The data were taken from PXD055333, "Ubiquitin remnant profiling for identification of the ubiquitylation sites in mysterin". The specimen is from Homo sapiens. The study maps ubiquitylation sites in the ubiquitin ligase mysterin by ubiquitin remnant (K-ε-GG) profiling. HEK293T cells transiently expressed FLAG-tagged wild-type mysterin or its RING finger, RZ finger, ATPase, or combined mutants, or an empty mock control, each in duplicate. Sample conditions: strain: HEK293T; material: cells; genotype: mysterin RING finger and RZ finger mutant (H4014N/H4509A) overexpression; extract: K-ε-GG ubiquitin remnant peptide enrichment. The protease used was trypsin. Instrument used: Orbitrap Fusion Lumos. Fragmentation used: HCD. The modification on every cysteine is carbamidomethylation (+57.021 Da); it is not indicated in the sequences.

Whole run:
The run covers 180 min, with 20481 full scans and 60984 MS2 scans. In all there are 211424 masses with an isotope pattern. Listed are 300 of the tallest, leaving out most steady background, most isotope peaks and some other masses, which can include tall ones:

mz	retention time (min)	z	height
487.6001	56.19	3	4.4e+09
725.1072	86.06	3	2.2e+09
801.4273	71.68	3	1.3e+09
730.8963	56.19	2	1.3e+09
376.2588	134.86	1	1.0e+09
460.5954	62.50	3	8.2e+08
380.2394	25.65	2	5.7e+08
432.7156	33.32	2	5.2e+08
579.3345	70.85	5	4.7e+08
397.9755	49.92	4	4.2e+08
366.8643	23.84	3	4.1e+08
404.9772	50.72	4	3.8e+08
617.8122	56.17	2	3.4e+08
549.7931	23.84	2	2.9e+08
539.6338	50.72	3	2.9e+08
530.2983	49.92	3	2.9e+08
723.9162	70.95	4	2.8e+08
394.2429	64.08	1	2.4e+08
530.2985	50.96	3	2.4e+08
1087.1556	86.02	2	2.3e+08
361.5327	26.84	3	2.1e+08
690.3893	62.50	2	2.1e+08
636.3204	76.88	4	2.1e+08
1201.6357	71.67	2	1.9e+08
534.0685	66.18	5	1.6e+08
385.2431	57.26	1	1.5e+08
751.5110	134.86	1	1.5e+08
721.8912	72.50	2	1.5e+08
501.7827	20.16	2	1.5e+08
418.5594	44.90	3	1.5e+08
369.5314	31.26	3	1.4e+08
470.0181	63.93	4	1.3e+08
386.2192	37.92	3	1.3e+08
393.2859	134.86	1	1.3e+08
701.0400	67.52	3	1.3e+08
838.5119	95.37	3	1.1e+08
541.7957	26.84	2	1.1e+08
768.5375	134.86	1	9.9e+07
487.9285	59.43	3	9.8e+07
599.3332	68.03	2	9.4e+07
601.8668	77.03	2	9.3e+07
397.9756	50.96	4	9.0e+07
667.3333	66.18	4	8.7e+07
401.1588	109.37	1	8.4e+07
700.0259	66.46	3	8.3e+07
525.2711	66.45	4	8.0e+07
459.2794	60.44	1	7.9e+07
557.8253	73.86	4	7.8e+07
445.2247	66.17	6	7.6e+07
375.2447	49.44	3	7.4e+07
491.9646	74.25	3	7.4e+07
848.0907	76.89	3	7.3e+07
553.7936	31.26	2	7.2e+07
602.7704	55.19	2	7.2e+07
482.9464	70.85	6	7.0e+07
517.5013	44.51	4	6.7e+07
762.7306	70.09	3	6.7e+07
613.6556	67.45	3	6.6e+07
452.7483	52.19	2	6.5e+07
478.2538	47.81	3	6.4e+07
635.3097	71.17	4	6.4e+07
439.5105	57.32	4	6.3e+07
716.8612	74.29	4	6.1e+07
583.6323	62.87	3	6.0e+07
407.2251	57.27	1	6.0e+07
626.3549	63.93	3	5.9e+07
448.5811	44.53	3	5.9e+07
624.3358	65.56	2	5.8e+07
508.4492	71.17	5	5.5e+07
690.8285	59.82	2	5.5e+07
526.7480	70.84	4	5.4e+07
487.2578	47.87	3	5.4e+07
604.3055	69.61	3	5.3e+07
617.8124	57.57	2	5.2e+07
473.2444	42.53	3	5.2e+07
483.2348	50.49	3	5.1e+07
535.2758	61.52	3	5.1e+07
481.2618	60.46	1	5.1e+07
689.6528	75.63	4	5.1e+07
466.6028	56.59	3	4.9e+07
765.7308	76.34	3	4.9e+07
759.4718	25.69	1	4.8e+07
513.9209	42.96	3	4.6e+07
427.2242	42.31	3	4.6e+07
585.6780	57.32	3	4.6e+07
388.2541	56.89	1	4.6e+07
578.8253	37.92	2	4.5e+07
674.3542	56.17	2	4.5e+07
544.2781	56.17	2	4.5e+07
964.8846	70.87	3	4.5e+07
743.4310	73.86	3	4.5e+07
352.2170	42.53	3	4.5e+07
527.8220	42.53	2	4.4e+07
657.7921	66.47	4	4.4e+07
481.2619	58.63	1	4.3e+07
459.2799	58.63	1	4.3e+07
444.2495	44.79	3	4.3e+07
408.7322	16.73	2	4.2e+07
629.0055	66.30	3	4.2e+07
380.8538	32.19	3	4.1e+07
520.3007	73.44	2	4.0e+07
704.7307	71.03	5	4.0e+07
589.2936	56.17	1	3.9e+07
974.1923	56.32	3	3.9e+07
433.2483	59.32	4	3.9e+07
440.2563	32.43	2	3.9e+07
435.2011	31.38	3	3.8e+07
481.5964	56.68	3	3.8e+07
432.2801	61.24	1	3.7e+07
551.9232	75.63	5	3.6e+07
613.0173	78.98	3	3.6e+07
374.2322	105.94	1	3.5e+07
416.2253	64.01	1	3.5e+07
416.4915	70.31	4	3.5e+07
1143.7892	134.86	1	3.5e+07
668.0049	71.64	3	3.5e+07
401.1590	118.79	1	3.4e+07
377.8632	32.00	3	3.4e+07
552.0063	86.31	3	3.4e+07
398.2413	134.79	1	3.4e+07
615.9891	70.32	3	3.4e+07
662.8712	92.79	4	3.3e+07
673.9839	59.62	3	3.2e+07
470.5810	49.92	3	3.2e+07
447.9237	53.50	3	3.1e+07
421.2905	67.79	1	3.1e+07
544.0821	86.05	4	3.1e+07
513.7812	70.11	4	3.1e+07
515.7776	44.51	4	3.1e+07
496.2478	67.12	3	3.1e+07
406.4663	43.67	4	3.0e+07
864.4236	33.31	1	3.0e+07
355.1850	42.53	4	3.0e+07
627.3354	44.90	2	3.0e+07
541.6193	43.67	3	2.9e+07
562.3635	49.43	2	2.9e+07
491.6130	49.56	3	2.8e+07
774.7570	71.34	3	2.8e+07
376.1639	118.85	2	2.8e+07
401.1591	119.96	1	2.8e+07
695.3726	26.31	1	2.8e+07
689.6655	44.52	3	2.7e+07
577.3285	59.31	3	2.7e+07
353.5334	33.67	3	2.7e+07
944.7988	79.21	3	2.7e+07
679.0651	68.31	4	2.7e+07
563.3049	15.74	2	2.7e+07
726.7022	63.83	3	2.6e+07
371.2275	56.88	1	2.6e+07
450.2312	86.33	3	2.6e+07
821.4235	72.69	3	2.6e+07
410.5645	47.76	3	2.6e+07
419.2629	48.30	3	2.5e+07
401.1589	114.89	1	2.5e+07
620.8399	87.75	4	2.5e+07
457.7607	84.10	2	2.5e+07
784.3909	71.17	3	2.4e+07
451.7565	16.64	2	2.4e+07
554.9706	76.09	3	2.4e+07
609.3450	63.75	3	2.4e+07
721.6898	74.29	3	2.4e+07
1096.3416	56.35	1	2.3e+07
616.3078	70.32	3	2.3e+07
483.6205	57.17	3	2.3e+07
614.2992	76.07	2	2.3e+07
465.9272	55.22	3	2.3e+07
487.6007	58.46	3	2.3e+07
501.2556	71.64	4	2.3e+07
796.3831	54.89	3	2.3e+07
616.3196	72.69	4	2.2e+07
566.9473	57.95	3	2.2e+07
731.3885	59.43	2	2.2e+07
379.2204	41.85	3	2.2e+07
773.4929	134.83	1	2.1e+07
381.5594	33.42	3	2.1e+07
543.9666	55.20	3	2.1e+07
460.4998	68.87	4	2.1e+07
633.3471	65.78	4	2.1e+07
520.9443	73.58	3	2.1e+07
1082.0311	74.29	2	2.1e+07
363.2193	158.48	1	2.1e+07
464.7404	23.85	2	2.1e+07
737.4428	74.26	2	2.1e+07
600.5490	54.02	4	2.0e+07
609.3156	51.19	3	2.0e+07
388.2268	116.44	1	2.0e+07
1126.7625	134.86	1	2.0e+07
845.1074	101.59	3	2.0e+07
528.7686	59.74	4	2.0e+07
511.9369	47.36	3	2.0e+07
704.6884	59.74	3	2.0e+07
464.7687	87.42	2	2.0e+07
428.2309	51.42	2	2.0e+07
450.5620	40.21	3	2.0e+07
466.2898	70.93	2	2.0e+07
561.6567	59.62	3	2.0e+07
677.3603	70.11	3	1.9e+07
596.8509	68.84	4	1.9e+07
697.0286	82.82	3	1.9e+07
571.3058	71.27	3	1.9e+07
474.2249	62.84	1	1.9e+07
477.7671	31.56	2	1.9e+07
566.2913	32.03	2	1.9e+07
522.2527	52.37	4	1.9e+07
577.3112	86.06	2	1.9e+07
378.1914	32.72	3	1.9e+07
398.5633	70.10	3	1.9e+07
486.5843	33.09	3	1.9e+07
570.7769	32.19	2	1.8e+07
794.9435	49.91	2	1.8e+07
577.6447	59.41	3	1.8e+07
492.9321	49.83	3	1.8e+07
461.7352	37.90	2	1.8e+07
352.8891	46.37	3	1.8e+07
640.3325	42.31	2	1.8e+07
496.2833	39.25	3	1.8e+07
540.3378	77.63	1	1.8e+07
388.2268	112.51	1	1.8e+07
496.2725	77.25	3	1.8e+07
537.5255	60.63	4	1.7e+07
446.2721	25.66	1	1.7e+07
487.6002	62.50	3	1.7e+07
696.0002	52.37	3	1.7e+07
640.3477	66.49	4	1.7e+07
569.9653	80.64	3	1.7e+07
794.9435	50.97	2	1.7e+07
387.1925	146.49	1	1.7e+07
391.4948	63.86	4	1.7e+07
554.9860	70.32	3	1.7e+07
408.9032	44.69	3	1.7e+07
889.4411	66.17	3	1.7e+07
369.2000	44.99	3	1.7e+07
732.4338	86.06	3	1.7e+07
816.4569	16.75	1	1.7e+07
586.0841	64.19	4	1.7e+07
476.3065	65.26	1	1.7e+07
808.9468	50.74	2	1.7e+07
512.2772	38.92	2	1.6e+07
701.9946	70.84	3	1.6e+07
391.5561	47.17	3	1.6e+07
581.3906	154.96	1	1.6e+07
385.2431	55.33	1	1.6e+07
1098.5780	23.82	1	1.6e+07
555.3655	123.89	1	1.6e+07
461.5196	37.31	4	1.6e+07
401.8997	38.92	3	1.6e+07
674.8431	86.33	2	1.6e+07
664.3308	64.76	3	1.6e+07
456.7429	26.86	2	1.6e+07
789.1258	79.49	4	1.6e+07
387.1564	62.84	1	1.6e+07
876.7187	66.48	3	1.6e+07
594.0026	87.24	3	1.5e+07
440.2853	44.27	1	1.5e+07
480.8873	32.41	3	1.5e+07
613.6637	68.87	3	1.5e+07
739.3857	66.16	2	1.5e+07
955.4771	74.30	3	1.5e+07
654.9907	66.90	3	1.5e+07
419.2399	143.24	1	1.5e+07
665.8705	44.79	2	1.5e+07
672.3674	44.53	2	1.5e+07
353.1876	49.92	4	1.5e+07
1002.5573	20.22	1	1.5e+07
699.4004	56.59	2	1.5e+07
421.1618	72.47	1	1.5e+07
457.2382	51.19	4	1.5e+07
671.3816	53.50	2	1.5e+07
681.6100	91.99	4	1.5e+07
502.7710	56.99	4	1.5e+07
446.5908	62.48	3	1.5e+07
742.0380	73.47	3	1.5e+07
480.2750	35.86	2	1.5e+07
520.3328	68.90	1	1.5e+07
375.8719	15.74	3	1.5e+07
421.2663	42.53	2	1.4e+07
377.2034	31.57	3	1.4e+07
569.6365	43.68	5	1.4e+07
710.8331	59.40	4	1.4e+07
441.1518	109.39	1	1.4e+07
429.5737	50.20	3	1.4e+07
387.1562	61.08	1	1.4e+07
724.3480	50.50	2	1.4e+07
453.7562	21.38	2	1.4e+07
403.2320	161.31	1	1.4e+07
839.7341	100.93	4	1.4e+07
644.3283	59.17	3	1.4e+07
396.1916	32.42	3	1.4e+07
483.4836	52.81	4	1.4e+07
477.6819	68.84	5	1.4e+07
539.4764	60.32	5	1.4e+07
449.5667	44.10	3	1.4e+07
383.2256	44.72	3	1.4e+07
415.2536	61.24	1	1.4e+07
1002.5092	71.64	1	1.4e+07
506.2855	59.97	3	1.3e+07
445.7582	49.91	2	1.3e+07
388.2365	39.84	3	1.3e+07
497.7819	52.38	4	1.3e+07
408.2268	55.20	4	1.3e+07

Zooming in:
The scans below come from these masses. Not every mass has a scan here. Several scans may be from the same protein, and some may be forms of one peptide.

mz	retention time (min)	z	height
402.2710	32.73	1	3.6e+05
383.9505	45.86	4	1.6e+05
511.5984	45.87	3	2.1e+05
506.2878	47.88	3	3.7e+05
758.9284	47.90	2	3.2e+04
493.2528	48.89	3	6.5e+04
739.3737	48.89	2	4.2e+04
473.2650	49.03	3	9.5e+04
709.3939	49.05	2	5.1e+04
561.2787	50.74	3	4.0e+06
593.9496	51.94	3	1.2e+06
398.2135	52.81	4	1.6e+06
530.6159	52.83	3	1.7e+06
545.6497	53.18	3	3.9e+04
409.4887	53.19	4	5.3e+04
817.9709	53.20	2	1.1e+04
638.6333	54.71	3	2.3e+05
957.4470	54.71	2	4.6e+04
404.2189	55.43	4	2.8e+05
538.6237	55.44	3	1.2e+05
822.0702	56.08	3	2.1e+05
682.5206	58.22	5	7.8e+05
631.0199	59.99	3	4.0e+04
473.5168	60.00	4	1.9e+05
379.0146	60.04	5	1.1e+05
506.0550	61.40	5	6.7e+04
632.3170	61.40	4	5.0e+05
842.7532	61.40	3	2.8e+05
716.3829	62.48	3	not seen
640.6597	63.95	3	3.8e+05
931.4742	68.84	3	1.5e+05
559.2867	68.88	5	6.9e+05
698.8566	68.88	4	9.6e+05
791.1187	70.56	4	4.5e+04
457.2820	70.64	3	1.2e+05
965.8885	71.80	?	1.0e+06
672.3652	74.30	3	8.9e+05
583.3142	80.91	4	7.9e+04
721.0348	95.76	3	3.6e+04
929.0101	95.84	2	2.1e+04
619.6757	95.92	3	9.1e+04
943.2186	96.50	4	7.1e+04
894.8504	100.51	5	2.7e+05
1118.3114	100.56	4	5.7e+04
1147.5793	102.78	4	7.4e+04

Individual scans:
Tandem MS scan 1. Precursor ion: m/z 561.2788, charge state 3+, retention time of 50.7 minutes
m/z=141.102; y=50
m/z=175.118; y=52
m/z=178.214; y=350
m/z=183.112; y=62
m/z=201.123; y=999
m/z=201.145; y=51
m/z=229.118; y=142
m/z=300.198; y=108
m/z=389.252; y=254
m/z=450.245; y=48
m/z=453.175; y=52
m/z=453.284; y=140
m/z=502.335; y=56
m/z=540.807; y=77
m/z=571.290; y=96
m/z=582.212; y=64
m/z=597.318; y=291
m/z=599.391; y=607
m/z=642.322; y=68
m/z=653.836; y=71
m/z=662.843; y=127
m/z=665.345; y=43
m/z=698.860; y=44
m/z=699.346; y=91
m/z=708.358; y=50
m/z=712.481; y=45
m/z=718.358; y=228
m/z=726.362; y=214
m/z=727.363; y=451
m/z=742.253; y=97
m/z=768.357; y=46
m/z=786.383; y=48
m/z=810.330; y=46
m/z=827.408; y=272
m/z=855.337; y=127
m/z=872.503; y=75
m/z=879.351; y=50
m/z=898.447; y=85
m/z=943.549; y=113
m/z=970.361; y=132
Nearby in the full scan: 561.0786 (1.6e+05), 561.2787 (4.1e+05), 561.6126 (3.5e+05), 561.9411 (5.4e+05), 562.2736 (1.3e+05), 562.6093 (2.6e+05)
Proposed peptide: DLEEDHACIPIK(gg)K - fair, 70% or DLEEDHACIPIKK(gg) - speculative, 30%
Source protein: Elongation factor 2 (EEF2, P13639)
Interpreted peaks (best match): 201.123: a_2, 229.118: b_2, 300.198: y_4^2, 389.252: y_2, 453.175: internal-EDHA, 453.284: internal-PIK(gg), 502.335: y_3, 540.807: y_8^2, 599.391: y_4, 653.836: y_10-18^2, 662.843: y_10^2, 712.481: y_5, 718.358: y_11-18^2, 727.363: y_11^2, 768.357: b_12^2, 810.330: b_7, 872.503: y_6, 943.549: y_7, 970.361: b_8

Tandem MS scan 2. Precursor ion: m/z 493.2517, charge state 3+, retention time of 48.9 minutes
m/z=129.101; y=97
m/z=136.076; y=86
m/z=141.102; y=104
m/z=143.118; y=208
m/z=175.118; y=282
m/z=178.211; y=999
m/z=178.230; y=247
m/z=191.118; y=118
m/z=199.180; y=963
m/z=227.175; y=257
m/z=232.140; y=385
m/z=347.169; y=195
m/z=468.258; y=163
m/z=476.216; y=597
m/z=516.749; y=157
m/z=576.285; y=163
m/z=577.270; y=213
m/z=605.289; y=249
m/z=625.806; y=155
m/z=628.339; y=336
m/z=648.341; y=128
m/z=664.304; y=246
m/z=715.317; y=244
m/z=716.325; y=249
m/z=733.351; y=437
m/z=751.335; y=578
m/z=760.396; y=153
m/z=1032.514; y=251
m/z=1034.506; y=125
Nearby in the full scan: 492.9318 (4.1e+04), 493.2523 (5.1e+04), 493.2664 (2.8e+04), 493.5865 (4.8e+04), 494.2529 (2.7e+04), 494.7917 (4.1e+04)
Proposed peptide: NK(gg)TGLVSSTWDR - firm, 99%
Source protein: DCC-interacting protein 13-alpha (APPL1, Q9UKG1)
Interpreted peaks: 175.118: y_1, 577.270: y_4, 628.339: b_5, 664.304: y_5, 751.335: y_6

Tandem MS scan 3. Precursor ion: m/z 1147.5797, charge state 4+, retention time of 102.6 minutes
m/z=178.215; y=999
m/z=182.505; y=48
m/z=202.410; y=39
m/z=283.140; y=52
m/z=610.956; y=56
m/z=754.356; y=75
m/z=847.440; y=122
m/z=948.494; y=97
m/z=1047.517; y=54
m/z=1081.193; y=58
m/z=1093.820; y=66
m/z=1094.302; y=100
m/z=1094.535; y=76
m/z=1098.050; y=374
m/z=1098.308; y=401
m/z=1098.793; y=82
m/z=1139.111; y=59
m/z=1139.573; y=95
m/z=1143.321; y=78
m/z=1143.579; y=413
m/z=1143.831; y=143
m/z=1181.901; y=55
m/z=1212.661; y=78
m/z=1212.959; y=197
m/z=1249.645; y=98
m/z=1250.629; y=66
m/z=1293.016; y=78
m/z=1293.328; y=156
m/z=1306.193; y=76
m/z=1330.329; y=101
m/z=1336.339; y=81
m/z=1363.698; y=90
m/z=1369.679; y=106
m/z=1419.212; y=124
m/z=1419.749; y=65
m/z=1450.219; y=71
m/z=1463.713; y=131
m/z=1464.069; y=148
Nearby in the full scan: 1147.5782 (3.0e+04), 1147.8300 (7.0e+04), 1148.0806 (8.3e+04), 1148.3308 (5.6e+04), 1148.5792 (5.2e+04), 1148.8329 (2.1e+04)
Proposed peptide: no confident match

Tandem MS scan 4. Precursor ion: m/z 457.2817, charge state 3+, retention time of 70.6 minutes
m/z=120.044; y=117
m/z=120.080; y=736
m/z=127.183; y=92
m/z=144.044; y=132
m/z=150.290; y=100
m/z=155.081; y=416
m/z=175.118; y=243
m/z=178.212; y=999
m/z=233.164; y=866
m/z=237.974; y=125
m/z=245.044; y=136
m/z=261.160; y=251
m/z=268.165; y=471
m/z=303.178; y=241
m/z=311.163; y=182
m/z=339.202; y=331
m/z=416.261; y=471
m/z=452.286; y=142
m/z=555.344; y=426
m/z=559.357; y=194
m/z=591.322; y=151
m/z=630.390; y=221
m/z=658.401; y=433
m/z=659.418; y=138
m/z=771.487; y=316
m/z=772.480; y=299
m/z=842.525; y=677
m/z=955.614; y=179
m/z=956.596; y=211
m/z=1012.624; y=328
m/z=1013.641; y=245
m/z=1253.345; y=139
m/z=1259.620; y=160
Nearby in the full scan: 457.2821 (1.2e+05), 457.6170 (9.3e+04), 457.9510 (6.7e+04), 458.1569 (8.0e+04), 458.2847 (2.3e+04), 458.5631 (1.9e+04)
Proposed peptide: LFPGLAIK(gg)IQR - firm, 99%
Source protein: Kinesin-like protein KIF2C (KIF2C, Q99661)
Interpreted peaks: 120.080: immonium F, 155.081: internal-PG, 175.118: y_1, 233.164: a_2, 261.160: b_2, 268.165: internal-PGL, 303.178: y_2, 339.202: internal-PGLA, 416.261: y_3, 452.286: internal-PGLAI, 555.344: y_9^2, 658.401: y_4, 771.487: y_5, 842.525: y_6, 955.614: y_7, 1012.624: y_8

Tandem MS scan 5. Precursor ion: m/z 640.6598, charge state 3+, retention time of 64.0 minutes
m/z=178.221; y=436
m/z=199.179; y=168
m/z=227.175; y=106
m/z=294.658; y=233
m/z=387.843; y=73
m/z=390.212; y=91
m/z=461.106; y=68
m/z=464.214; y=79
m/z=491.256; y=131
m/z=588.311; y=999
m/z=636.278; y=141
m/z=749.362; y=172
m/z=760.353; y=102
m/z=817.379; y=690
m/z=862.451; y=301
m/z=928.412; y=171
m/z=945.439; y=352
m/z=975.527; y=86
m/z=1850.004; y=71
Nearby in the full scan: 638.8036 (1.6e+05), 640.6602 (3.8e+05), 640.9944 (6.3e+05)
Proposed peptide: IIK(gg)DFMIQGGDPTGTGR - firm, 99%
Source protein: Peptidyl-prolyl cis-trans isomerase-like 1 (PPIL1, Q9Y3C6)
Interpreted peaks: 199.179: a_2, 227.175: b_2, 294.658: y_6^2, 390.212: y_4, 464.214: y_10-18^2, 491.256: y_5, 588.311: y_6, 636.278: internal-K(gg)DFM, 760.353: y_8, 817.379: y_9, 862.451: b_6, 928.412: y_10-17, 945.439: y_10, 975.527: b_7

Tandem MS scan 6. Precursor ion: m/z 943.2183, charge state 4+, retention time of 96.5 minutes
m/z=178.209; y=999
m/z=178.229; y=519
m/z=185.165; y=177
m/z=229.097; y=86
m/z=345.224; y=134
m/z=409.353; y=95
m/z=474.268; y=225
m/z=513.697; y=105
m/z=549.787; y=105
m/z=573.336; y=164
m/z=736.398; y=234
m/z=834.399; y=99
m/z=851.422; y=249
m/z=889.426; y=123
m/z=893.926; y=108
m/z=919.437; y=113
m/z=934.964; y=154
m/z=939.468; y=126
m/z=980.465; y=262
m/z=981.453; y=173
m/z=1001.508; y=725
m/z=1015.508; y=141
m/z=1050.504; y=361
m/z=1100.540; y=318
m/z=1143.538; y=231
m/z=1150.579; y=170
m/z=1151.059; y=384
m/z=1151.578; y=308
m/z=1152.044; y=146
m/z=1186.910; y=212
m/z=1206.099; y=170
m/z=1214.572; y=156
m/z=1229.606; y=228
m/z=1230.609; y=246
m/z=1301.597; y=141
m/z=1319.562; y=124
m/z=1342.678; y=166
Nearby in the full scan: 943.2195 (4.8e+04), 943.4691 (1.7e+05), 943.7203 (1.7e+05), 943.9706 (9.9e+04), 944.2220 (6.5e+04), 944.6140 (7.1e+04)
Proposed peptide: VLDFEHFLPMLQTVAK(gg)NKDQGTYEDYVEGLR - fair, 80% or VLDFEHFLPMLQTVAKNK(gg)DQGTYEDYVEGLR - speculative, 20%
Source protein: Myosin light polypeptide 6 (MYL6, P60660)
Interpreted peaks (best match): 185.165: a_2, 345.224: y_3, 474.268: y_4, 549.787: b_9^2, 573.336: y_5, 736.398: y_6, 834.399: y_7-17, 851.422: y_7, 893.926: y_15^2, 980.465: y_8, 1001.508: b_8, 1050.504: y_17^2, 1143.538: y_9, 1150.579: y_19^2, 1214.572: y_20^2, 1229.606: b_10, 1230.609: b_10 13C, 1301.597: y_11, 1342.678: b_11

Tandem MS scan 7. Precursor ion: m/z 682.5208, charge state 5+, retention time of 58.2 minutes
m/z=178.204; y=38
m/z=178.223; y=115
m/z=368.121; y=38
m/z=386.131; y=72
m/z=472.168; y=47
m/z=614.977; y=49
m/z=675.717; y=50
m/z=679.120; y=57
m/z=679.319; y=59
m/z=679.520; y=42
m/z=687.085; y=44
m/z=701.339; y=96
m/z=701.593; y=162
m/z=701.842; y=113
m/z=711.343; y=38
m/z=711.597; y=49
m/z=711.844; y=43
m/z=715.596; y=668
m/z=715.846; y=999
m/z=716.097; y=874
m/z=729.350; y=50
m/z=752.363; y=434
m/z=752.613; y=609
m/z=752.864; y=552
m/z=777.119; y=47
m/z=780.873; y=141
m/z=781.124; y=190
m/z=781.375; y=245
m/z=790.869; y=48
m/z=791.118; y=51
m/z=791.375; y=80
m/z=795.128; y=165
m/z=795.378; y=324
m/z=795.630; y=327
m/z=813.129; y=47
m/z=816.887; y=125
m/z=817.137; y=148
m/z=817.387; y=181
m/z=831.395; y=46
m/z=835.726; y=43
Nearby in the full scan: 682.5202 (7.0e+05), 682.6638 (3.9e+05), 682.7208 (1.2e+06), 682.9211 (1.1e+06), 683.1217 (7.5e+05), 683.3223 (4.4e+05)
Proposed peptide: none found

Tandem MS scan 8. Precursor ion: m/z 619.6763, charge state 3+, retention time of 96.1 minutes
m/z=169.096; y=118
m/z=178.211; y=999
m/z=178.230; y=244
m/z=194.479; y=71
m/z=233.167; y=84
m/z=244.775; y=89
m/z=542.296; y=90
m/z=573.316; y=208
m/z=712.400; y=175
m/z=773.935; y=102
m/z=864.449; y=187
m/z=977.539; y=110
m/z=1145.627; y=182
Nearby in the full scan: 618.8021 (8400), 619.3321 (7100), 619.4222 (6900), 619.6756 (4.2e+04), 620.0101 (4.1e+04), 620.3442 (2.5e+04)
Proposed peptide: GLK(gg)EGIPALDNFLDKL - good, 90%
Source protein: Elongation factor 2 (EEF2, P13639)
Interpreted peaks: 542.296: b_4, 573.316: y_10^2, 712.400: b_6, 864.449: y_7, 977.539: y_8, 1145.627: y_10

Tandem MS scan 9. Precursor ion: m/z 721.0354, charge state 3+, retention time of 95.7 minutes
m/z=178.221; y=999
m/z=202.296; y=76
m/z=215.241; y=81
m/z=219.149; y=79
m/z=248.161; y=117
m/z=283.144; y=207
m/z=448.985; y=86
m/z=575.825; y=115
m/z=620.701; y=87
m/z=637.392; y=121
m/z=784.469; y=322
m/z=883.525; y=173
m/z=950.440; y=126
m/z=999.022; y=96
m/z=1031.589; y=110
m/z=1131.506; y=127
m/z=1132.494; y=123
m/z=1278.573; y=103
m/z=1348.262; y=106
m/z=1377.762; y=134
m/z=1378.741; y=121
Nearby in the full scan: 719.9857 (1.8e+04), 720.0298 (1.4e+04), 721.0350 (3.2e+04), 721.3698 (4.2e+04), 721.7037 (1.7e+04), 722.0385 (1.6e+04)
Proposed peptide: FYTEKDPSYFVFLYLTK - good, 90%
Source protein: Prolyl endopeptidase-like (PREPL, Q4J6C6)
Interpreted peaks: 248.161: y_2, 283.144: a_2, 637.392: y_5, 784.469: y_6, 883.525: y_7, 950.440: b_8-18, 1131.506: b_9, 1278.573: b_10, 1377.762: y_11

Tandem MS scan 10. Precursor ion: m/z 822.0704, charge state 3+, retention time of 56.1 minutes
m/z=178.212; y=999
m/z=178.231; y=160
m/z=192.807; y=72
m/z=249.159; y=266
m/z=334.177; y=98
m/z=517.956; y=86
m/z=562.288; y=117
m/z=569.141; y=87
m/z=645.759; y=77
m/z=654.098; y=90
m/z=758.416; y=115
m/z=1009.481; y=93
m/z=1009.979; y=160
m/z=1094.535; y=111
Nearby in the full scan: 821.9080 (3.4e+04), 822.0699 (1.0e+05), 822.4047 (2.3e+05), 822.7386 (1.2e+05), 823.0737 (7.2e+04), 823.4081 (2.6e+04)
Proposed peptide: LYGLGTGVAQK(gg)QNEDVDSAQEK - tentative, 55%
Source protein: CCR4-NOT transcription complex subunit 8 (CNOT8, Q9UFF9), if the peptide is right
Interpreted peaks: 249.159: a_2, 334.177: b_3, 562.288: y_5, 1009.481: y_18^2, 1009.979: y_18^2 13C, 1094.535: y_20^2

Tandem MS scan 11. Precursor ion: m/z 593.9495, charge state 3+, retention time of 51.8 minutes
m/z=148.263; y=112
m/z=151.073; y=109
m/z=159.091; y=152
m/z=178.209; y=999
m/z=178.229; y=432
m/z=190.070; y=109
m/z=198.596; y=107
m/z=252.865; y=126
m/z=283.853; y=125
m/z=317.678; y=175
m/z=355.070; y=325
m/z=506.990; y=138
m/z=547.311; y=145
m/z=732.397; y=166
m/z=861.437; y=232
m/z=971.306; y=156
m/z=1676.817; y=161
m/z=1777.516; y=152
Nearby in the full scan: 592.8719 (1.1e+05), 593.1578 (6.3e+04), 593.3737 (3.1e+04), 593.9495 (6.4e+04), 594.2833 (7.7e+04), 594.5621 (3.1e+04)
Proposed peptide: SCVSVEWAEGGATK(gg)GK - tentative, 50% or SCVSVEWAEGGATKGK(gg) - speculative, 5%
Source protein: Kinesin-like protein KIF2C (KIF2C, Q99661), if the peptide is right
Interpreted peaks (best match): 159.091: immonium W, 547.311: y_4, 732.397: y_7, 861.437: y_8

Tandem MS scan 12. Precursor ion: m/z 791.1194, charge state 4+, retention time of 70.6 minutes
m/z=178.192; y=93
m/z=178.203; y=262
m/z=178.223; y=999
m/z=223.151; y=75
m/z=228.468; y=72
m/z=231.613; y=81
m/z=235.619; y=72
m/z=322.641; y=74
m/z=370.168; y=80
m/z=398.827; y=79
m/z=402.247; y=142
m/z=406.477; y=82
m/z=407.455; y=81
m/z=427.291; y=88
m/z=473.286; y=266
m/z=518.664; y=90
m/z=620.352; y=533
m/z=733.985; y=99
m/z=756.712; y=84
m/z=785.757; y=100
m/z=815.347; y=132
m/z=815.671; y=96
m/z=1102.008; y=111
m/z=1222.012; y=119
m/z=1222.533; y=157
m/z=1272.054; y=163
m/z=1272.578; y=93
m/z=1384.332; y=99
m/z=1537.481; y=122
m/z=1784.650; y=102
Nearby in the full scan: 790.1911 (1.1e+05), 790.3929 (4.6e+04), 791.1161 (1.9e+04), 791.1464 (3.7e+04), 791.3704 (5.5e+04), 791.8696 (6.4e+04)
Proposed peptide: LCQK(gg)SNDISIHHFTCDEENVFAAVGR - tentative, 60%
Source protein: WD repeat-containing protein 41 (WDR41, Q9HAD4), if the peptide is right
Interpreted peaks: 402.247: y_4, 473.286: y_5, 620.352: y_6, 733.985: b_17^3, 1222.012: b_19^2

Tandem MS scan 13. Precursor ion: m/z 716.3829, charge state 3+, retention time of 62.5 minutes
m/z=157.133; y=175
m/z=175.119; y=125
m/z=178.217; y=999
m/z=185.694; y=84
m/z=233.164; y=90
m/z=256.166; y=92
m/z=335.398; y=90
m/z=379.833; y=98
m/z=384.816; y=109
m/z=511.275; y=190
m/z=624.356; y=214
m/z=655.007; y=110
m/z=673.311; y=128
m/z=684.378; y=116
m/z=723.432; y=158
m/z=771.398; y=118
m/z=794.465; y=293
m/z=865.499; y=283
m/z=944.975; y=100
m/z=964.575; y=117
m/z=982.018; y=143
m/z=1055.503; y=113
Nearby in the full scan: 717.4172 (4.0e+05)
Proposed peptide: AIAGGDEK(gg)GAAQVAAVLAQHR - firm, 99%
Source protein: Sharpin (SHARPIN, Q9H0F6)
Interpreted peaks: 157.133: a_2, 175.119: y_1, 256.166: b_3, 511.275: y_4, 624.356: y_5, 655.007: y_19^3, 723.432: y_6, 794.465: y_7, 865.499: y_8, 964.575: y_9, 982.018: y_19^2, 1055.503: b_11

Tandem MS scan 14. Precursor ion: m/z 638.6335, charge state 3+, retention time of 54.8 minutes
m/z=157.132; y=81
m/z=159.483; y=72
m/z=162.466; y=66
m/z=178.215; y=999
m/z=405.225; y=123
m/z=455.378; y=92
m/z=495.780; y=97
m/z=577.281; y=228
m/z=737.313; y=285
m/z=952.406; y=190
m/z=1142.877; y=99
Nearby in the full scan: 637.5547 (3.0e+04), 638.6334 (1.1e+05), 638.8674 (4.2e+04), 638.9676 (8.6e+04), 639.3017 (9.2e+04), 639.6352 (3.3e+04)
Proposed peptide: TGDGK(gg)ILYSQCGDVMR - good, 90%
Source protein: Myosin light polypeptide 6 (MYL6, P60660)
Interpreted peaks: 405.225: y_3, 577.281: y_5, 737.313: y_6, 952.406: y_8

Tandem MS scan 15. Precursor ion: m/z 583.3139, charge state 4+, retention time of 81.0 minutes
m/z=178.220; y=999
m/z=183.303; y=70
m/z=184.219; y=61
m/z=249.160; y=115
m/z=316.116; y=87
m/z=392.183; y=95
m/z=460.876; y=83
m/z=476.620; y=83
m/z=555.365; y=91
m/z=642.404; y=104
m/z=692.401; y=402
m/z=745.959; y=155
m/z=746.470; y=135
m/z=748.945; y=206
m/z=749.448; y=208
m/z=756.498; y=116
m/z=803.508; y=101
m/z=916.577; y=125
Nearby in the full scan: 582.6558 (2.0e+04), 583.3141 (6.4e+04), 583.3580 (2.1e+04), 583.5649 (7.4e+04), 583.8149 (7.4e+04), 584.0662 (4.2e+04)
Proposed peptide: IYDAQNELSAATHLTSK(gg)LLK - good, 85%
Source protein: DCC-interacting protein 13-alpha (APPL1, Q9UKG1)
Interpreted peaks: 249.160: a_2, 392.183: b_3, 692.401: y_12^2, 748.945: y_13^2, 749.448: y_13^2 13C, 803.508: y_6, 916.577: y_7

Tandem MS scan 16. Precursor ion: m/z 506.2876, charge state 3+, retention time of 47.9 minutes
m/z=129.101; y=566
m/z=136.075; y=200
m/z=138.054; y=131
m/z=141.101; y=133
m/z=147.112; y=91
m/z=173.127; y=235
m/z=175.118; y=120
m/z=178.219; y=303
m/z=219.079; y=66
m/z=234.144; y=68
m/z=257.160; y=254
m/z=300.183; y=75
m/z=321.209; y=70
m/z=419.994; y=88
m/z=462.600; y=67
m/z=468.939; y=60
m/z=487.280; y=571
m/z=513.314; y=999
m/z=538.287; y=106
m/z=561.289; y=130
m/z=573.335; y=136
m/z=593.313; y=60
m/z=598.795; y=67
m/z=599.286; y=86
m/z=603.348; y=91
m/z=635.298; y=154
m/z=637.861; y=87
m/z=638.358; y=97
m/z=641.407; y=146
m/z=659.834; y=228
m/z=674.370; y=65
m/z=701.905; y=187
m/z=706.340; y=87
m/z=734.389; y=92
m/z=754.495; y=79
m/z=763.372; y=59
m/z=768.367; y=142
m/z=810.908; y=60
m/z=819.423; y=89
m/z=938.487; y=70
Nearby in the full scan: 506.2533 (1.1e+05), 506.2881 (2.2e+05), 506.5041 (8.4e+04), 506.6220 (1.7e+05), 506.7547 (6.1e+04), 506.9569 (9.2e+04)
Proposed peptide: K(gg)EDLYLKPIQR - firm, 99%
Source protein: Elongation factor 2 (EEF2, P13639)
Interpreted peaks: 136.075: immonium Y, 175.118: y_1, 257.160: y_4^2, 321.209: y_5^2, 513.314: y_4, 573.335: y_9^2, 637.861: y_10^2, 638.358: y_10^2 13C, 641.407: y_5, 754.495: y_6, 763.372: b_5

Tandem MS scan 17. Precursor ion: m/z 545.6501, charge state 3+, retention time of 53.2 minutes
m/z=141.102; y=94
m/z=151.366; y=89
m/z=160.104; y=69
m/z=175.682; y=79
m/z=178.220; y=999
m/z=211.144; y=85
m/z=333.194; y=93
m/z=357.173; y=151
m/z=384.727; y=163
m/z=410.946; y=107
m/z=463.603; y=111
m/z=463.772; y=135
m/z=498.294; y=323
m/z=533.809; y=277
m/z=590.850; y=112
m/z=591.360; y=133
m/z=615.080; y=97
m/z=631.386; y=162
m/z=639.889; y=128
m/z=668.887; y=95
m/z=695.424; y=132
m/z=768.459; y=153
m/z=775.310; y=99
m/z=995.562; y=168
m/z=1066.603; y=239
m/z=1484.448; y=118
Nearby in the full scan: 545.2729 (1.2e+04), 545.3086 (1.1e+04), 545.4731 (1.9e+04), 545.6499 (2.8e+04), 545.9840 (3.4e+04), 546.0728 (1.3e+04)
Proposed peptide: LDQVIAGAVHK(gg)TIR - good, 90%
Source protein: Modulator of apoptosis 1 (MOAP1, Q96BY2)
Interpreted peaks: 357.173: b_3, 384.727: y_5^2, 498.294: y_8^2, 533.809: y_9^2, 631.386: y_4, 639.889: y_11^2, 768.459: y_5, 995.562: y_8, 1066.603: y_9

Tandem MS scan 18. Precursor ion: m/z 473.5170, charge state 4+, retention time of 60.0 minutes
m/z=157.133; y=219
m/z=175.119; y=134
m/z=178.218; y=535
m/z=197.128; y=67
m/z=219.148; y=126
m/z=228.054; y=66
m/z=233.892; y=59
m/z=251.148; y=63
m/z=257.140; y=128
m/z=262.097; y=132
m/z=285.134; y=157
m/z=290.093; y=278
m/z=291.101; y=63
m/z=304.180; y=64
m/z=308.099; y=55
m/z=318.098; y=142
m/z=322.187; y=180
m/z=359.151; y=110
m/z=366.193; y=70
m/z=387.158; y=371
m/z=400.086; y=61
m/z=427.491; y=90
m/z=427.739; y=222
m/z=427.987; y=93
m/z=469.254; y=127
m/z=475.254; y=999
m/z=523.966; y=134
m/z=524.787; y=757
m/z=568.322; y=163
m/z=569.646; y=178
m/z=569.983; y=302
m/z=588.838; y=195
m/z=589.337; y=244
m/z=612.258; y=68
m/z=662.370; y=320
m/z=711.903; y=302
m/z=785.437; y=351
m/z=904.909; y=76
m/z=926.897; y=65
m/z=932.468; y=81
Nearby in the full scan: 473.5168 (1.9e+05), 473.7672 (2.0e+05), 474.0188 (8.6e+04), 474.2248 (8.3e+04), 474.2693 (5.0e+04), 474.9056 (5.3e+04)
Proposed peptide: ALHFVFKVGNRFQTAR - firm, 98%
Source protein: Glyoxalase domain-containing protein 4 (GLOD4, Q9HC38)
Interpreted peaks: 157.133: a_2, 175.119: y_1, 251.148: internal-LH, 257.140: internal-HF-28, 285.134: internal-HF, 304.180: b_3-18, 322.187: b_3, 469.254: b_4, 523.966: y_13^3, 524.787: y_9^2, 568.322: b_5, 569.646: y_14^3, 569.983: y_14^3 13C, 588.838: y_10^2, 589.337: y_10^2 13C, 662.370: y_11^2, 711.903: y_12^2, 785.437: y_13^2, 932.468: y_8-17

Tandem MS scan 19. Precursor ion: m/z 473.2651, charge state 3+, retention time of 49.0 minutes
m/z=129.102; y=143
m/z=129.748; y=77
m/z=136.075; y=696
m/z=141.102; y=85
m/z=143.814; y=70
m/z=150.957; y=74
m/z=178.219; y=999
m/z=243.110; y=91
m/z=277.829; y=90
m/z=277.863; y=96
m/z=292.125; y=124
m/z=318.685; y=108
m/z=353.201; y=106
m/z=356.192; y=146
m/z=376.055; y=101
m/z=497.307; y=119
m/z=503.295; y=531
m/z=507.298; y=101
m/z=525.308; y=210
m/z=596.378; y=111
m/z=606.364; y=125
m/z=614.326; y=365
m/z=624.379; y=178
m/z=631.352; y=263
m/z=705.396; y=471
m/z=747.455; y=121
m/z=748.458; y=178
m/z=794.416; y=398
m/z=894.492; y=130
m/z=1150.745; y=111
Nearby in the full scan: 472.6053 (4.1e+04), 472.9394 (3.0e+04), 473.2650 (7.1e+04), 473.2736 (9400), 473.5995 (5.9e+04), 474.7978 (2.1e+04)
Proposed peptide: GPSGLLVYQGK(gg)GK - good, 90%
Source protein: NADH-cytochrome b5 reductase 3 (CYB5R3, P00387)
Interpreted peaks: 129.102: y_1-18, 136.075: immonium Y, 497.307: a_6, 503.295: y_4, 507.298: b_6-18, 525.308: b_6, 596.378: a_7, 606.364: b_7-18, 614.326: y_5-17, 624.379: b_7, 631.352: y_5, 794.416: y_6

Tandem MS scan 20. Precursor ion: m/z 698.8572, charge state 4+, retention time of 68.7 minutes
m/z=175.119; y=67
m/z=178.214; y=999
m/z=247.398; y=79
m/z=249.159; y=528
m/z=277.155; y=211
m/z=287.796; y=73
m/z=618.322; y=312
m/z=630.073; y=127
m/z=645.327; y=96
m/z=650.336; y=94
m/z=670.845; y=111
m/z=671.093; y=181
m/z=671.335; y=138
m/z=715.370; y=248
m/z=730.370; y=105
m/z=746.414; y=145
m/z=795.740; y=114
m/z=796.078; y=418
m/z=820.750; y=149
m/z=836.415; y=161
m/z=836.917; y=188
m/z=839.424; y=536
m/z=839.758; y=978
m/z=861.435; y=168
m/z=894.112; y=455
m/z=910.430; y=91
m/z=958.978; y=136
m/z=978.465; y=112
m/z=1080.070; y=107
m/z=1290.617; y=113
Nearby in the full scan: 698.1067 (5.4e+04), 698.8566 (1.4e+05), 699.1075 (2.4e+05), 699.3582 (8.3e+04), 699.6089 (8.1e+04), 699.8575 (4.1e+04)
Proposed peptide: LYMK(gg)ARPFPDGLAEDIDKGEVSAR - good, 90%
Source protein: Elongation factor 2 (EEF2, P13639)
Interpreted peaks: 175.119: y_1, 249.159: a_2, 277.155: b_2, 618.322: y_6, 645.327: y_12^2, 650.336: b_4, 730.370: y_14^2, 746.414: y_7, 795.740: y_21^3, 820.750: b_21^3, 836.415: y_16^2, 836.917: y_16^2 13C, 839.424: y_22^3, 839.758: y_22^3 13C, 861.435: y_8

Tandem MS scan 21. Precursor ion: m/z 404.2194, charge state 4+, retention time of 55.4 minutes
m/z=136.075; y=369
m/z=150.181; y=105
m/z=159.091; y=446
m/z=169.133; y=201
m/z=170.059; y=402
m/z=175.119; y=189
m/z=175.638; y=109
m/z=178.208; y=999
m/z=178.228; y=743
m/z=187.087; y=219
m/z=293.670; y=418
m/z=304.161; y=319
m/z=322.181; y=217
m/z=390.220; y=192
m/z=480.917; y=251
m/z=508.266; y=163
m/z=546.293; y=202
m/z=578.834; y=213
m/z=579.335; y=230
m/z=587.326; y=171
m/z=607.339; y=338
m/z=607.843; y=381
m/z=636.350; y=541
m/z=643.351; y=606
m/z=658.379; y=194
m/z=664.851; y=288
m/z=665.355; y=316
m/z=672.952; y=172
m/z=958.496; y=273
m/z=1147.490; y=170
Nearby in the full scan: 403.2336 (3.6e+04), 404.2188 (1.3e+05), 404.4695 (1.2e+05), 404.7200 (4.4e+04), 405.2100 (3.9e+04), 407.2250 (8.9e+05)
Proposed peptide: VWDVRPFAPK(gg)ER - firm, 99%
Source protein: U5 small nuclear ribonucleoprotein 40 kDa protein (SNRNP40, Q96DI7)
Interpreted peaks: 159.091: immonium W, 175.119: y_1, 304.161: y_2, 322.181: y_4^2, 546.293: y_3, 607.339: y_9^2, 607.843: y_9^2 13C, 643.351: y_4, 664.851: y_10^2, 665.355: y_10^2 13C, 958.496: y_7

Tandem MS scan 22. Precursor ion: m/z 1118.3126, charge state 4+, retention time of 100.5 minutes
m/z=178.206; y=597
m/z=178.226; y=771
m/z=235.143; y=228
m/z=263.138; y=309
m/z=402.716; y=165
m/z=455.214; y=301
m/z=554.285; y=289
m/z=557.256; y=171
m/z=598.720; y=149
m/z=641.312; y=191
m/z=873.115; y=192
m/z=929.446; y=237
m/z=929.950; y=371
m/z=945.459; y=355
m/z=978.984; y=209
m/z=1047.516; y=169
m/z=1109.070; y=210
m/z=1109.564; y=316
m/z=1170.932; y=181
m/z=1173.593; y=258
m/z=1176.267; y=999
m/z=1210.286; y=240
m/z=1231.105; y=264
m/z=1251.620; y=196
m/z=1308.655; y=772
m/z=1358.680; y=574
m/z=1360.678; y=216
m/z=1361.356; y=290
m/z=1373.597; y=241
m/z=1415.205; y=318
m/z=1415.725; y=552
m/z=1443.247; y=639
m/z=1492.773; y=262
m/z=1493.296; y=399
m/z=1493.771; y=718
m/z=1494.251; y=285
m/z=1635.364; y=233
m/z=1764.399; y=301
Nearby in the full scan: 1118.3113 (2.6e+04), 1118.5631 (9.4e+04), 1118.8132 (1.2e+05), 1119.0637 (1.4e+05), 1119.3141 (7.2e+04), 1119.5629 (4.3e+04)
Proposed peptide: YVEPIEDVPCGNIVGLVGVDQFLVK(gg)TGTITTFEHAHNMR - good, 90%
Source protein: Elongation factor 2 (EEF2, P13639)
Interpreted peaks: 235.143: a_2, 263.138: b_2, 455.214: internal-PIED, 557.256: y_4, 929.446: y_15^2, 929.950: y_15^2 13C, 945.459: b_8, 978.984: y_16^2, 1109.070: y_18^2, 1109.564: y_18^2 13C, 1308.655: y_22^2, 1373.597: b_12, 1443.247: y_25^2, 1492.773: y_26^2

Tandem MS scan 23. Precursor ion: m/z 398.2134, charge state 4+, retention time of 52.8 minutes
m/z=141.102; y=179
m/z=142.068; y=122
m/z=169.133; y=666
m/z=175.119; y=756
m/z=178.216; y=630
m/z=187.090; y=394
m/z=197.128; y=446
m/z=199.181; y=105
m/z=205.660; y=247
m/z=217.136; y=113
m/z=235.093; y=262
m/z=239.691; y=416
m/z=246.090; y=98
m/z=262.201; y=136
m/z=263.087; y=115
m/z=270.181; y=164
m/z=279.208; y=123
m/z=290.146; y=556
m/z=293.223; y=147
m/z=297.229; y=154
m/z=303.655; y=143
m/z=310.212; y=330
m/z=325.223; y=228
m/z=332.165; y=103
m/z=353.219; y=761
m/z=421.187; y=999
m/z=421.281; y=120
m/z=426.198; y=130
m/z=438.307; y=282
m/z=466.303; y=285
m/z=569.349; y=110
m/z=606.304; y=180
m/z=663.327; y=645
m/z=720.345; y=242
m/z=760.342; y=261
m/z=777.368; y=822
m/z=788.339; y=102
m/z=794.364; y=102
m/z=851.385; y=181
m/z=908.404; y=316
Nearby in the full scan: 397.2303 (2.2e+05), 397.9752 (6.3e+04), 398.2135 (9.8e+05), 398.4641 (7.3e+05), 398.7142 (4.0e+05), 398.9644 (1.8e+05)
Proposed peptide: IKPVLMMNK(gg)MDR - firm, 99%
Source protein: Elongation factor 2 (EEF2, P13639)
Interpreted peaks: 175.119: y_1, 290.146: y_2, 310.212: internal-PVL, 325.223: internal-KPV, 332.165: y_4^2, 421.187: y_3, 421.281: b_4-17, 438.307: b_4, 663.327: y_4, 760.342: y_5-17, 777.368: y_5, 908.404: y_6

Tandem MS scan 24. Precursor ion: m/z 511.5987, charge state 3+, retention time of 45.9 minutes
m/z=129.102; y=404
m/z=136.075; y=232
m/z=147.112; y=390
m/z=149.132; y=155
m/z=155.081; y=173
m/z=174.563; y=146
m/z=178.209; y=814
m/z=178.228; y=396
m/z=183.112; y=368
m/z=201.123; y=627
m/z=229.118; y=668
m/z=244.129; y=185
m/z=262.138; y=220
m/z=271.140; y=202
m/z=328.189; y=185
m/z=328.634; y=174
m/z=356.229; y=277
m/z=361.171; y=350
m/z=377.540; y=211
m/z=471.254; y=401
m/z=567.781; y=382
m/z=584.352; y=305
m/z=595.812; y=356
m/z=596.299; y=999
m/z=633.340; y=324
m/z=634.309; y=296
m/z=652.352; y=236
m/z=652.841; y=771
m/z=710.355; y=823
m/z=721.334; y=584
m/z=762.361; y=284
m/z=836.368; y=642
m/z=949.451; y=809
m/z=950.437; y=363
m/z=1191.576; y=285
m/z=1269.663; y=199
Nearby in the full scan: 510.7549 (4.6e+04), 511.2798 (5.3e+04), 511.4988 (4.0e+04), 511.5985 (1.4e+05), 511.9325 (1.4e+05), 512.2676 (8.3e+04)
Proposed peptide: LDIK(gg)LDSEDKDK - firm, 99%
Source protein: Elongation factor 2 (EEF2, P13639)
Interpreted peaks: 129.102: y_1-18, 147.112: y_1, 201.123: a_2, 229.118: b_2, 244.129: y_2-18, 262.138: y_2, 356.229: internal-IK(gg), 361.171: y_6^2, 471.254: internal-DIK(gg), 596.299: y_9^2, 634.309: y_5, 652.841: y_10^2, 710.355: y_11^2, 721.334: y_6, 836.368: y_7, 949.451: y_8, 1191.576: y_9

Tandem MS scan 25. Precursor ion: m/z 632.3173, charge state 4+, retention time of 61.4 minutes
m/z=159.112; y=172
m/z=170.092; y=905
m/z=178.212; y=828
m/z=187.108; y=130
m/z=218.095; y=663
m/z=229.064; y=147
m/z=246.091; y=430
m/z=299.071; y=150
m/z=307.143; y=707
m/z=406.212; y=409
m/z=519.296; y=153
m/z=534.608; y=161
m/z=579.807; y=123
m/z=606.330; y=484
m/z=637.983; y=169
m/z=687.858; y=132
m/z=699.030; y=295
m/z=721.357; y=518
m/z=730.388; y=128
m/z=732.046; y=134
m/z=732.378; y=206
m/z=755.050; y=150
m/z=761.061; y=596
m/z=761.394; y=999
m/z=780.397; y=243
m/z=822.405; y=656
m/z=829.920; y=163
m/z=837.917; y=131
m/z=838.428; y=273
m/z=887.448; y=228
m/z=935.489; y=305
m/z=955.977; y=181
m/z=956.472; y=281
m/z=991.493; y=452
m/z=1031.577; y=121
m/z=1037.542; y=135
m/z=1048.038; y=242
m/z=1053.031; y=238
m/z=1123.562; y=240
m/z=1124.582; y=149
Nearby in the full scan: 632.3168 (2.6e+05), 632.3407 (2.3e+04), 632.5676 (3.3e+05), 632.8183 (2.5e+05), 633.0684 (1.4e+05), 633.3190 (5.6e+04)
Proposed peptide: NMSVIAHVDHGK(gg)STLTDSLVCK - firm, 99%
Source protein: Elongation factor 2 (EEF2, P13639)
Interpreted peaks: 159.112: internal-SV-28, 187.108: internal-SV, 218.095: a_2, 229.064: b_2-17, 246.091: b_2, 307.143: y_2, 406.212: y_3, 519.296: y_4, 606.330: y_5, 699.030: y_18^3, 721.357: y_6, 732.046: y_19^3, 732.378: y_19^3 13C, 761.061: y_20^3, 761.394: y_20^3 13C, 780.397: y_13^2, 822.405: y_7, 837.917: y_14^2, 887.448: y_15^2, 935.489: y_8, 955.977: y_16^2, 956.472: y_16^2 13C, 991.493: y_17^2, 1048.038: y_18^2, 1123.562: y_10

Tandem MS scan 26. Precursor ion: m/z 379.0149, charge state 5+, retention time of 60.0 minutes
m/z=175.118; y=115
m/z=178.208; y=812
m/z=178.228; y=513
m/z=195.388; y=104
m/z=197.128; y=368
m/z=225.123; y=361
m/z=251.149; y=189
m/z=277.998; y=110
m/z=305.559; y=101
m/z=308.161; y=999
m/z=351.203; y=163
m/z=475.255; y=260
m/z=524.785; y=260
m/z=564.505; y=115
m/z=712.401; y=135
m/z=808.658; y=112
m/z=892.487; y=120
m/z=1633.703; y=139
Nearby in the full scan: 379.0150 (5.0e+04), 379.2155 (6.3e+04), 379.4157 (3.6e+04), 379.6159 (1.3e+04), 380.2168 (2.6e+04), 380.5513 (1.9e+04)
Proposed peptide: ALHFVFKVGNRFQTAR - good, 90%
Source protein: Glyoxalase domain-containing protein 4 (GLOD4, Q9HC38)
Interpreted peaks: 175.118: y_1, 475.255: y_4, 524.785: y_9^2, 892.487: y_7

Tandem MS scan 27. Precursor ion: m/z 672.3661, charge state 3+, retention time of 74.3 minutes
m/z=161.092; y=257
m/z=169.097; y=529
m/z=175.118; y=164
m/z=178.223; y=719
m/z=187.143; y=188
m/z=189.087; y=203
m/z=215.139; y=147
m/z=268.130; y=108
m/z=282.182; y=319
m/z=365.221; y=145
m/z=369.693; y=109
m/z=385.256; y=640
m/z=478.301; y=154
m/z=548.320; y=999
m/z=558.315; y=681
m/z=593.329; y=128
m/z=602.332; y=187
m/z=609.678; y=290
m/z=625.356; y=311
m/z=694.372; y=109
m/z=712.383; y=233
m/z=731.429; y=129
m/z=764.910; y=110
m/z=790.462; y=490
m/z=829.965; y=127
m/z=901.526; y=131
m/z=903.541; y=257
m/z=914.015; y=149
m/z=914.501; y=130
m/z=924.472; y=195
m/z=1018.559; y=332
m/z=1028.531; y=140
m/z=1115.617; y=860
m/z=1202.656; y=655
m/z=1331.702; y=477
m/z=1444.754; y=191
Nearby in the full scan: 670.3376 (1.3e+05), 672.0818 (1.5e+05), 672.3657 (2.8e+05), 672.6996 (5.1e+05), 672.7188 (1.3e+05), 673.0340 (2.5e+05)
Proposed peptide: STPAITLESPDIK(gg)YPLR - firm, 99%
Source protein: NADH-cytochrome b5 reductase 3 (CYB5R3, P00387)
Interpreted peaks: 161.092: a_2, 169.097: internal-PA, 175.118: y_1, 187.143: internal-IT-28, 189.087: b_2, 215.139: internal-IT, 268.130: b_3-18, 282.182: internal-PAI, 385.256: y_3, 548.320: y_4, 558.315: y_8^2, 625.356: internal-PAITLE, 764.910: y_12-17^2, 790.462: y_5, 829.965: y_13^2, 903.541: y_6, 914.015: y_15^2, 1018.559: y_7, 1115.617: y_8, 1202.656: y_9, 1331.702: y_10, 1444.754: y_11

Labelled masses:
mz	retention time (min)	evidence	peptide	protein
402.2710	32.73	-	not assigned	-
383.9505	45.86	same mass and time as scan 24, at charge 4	LDIK(gg)LDSEDKDK	EEF2
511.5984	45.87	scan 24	LDIK(gg)LDSEDKDK	EEF2
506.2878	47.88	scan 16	K(gg)EDLYLKPIQR	EEF2
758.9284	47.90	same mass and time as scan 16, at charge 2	K(gg)EDLYLKPIQR	EEF2
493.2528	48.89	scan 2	NK(gg)TGLVSSTWDR	APPL1
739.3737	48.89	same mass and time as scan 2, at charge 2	NK(gg)TGLVSSTWDR	APPL1
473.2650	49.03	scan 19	GPSGLLVYQGK(gg)GK	CYB5R3
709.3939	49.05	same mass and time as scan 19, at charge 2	GPSGLLVYQGK(gg)GK	CYB5R3
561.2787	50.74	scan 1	DLEEDHACIPIK(gg)K (site uncertain)	EEF2
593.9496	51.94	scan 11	SCVSVEWAEGGATK(gg)GK (uncertain)	KIF2C, if the peptide is right
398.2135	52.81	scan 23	IKPVLMMNK(gg)MDR	EEF2
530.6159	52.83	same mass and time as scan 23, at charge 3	IKPVLMMNK(gg)MDR	EEF2
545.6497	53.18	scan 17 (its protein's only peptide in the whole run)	LDQVIAGAVHK(gg)TIR	MOAP1 (rests on one peptide)
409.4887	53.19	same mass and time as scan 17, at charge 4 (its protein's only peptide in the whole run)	LDQVIAGAVHK(gg)TIR	MOAP1 (rests on one peptide)
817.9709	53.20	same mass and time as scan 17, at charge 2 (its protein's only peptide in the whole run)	LDQVIAGAVHK(gg)TIR	MOAP1 (rests on one peptide)
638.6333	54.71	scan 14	TGDGK(gg)ILYSQCGDVMR	MYL6
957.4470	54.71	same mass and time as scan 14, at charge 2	TGDGK(gg)ILYSQCGDVMR	MYL6
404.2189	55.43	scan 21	VWDVRPFAPK(gg)ER	SNRNP40
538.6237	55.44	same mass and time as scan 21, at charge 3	VWDVRPFAPK(gg)ER	SNRNP40
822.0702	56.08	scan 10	LYGLGTGVAQK(gg)QNEDVDSAQEK (uncertain)	CNOT8, if the peptide is right
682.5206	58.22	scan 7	not assigned	-
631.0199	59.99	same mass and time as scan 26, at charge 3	ALHFVFKVGNRFQTAR	GLOD4
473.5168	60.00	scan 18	ALHFVFKVGNRFQTAR	GLOD4
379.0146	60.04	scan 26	ALHFVFKVGNRFQTAR	GLOD4
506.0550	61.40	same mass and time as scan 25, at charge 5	NMSVIAHVDHGK(gg)STLTDSLVCK	EEF2
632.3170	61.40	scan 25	NMSVIAHVDHGK(gg)STLTDSLVCK	EEF2
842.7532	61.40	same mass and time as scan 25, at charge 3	NMSVIAHVDHGK(gg)STLTDSLVCK	EEF2
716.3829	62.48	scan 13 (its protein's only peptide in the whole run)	AIAGGDEK(gg)GAAQVAAVLAQHR	SHARPIN (rests on one peptide)
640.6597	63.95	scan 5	IIK(gg)DFMIQGGDPTGTGR	PPIL1
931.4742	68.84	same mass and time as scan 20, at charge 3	LYMK(gg)ARPFPDGLAEDIDKGEVSAR	EEF2
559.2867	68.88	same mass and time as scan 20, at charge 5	LYMK(gg)ARPFPDGLAEDIDKGEVSAR	EEF2
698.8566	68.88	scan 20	LYMK(gg)ARPFPDGLAEDIDKGEVSAR	EEF2
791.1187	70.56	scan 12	LCQK(gg)SNDISIHHFTCDEENVFAAVGR (uncertain)	WDR41, if the peptide is right
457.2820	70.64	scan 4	LFPGLAIK(gg)IQR	KIF2C
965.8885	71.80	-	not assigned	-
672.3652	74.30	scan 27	STPAITLESPDIK(gg)YPLR	CYB5R3
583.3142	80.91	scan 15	IYDAQNELSAATHLTSK(gg)LLK	APPL1
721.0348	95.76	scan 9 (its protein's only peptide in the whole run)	FYTEKDPSYFVFLYLTK	PREPL (rests on one peptide)
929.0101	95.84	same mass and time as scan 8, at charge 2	GLK(gg)EGIPALDNFLDKL	EEF2
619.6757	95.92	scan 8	GLK(gg)EGIPALDNFLDKL	EEF2
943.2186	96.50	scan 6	VLDFEHFLPMLQTVAK(gg)NKDQGTYEDYVEGLR (site uncertain)	MYL6
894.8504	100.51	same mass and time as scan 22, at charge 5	YVEPIEDVPCGNIVGLVGVDQFLVK(gg)TGTITTFEHAHNMR	EEF2
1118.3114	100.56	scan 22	YVEPIEDVPCGNIVGLVGVDQFLVK(gg)TGTITTFEHAHNMR	EEF2
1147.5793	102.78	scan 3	not assigned	-

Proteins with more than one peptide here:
- Scans 1, 8, 16, 20, 22, 23, 24 and 25: 8 peptides of Elongation factor 2 (EEF2, P13639). These scans cover residues 21-42, 151-162, 319-330, 439-449, 457-495, 560-572, 602-625 and 843-858 of its 858 residues.
- Scans 2 and 15: 2 peptides of DCC-interacting protein 13-alpha (APPL1, Q9UKG1). These scans cover residues 47-66 and 288-299 of its 709 residues.
- Scans 6 and 14: 2 peptides of Myosin light polypeptide 6 (MYL6, P60660). These scans cover residues 22-37 and 64-94 of its 151 residues.
- Scans 19 and 27: 2 peptides of NADH-cytochrome b5 reductase 3 (CYB5R3, P00387). These scans cover residues 30-46 and 144-156 of its 301 residues.